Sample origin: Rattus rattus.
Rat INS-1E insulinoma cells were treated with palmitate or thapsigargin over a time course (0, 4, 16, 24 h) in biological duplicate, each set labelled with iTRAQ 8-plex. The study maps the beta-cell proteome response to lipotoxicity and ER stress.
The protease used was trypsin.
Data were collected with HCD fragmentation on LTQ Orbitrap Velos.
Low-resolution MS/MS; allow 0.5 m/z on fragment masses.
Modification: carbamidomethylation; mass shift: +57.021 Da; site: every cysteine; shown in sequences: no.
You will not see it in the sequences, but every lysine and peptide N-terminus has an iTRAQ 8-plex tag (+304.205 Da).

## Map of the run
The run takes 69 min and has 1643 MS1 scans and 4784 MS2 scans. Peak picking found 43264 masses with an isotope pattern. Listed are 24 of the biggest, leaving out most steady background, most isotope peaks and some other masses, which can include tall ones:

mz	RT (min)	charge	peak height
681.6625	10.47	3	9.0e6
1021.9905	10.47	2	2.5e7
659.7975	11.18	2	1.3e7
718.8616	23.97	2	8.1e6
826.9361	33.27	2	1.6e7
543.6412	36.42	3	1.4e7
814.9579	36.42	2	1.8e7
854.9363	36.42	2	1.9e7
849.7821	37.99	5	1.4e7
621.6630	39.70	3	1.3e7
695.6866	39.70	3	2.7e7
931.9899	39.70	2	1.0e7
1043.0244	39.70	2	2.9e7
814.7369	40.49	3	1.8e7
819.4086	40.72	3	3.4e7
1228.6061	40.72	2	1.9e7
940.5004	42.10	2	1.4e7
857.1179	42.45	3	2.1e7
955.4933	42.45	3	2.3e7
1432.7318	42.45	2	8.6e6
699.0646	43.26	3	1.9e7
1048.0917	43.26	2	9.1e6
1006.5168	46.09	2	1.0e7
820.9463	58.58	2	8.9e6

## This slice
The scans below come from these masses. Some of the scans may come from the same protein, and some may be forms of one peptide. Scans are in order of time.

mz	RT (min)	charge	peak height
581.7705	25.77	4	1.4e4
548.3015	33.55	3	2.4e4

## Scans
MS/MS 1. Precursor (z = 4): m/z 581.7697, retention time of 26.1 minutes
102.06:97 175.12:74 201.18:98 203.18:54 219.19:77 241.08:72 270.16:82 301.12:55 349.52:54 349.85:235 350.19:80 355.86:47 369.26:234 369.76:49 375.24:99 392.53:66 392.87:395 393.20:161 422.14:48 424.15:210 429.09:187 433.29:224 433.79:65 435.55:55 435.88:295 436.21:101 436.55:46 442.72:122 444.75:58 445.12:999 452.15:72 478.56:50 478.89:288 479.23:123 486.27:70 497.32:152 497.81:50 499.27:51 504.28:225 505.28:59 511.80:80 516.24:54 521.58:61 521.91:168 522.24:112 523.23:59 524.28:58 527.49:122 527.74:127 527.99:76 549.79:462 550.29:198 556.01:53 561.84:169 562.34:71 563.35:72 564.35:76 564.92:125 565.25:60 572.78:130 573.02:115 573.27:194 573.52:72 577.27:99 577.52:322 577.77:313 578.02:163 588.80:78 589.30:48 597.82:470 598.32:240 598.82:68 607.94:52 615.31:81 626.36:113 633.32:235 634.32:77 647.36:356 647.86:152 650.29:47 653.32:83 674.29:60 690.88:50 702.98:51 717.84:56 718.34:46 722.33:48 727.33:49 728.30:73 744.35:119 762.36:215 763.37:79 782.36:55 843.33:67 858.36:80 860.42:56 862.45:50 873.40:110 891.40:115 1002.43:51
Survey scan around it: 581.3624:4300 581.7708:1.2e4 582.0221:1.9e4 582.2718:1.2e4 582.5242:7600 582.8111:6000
What it could be: unknown

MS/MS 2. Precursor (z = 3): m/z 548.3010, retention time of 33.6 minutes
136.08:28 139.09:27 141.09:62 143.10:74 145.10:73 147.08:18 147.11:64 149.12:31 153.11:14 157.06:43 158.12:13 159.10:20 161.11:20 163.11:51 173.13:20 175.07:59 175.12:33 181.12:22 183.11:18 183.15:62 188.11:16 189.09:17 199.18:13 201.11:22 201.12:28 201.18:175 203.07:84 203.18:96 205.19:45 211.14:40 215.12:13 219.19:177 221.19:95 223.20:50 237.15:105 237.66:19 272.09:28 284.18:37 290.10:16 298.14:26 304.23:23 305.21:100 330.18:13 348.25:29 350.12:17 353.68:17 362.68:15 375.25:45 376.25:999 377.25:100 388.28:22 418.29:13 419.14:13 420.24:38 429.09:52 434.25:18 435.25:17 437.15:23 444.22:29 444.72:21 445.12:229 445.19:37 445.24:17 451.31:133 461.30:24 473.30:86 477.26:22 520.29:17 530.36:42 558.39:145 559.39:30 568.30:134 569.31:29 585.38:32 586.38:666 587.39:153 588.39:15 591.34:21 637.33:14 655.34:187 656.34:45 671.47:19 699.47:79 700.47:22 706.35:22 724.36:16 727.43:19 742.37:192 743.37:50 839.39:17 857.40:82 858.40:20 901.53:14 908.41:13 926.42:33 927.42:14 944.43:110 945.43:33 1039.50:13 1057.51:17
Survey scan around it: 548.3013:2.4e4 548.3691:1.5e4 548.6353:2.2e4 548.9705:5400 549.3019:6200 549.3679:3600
What it could be:
1. ASPPEDSPRRAR, 75%
From: Similar to human chromosome 17 open reading frame 58 (C10h17orf58, A0ABK0KXH4, Rattus norvegicus), if the peptide is right
Interpreted peaks:
y1-H2O	157.06
y1	175.07
a1	348.25
b1	376.25
b1 isotope	377.25
y7 2+	429.09
b2-H2O	445.12
b6 2+	451.31
y4	558.39
y4 isotope	559.39
y5	655.34
y5 isotope	656.34
b10 2+	699.47
y6	742.37
y6 isotope	743.37
y7	857.40
y7 isotope	858.40

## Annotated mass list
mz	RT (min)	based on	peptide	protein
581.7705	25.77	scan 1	unassigned	-
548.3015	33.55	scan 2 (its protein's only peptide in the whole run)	ASPPEDSPRRAR (uncertain)	C10h17orf58, if the peptide is right (rests on one peptide)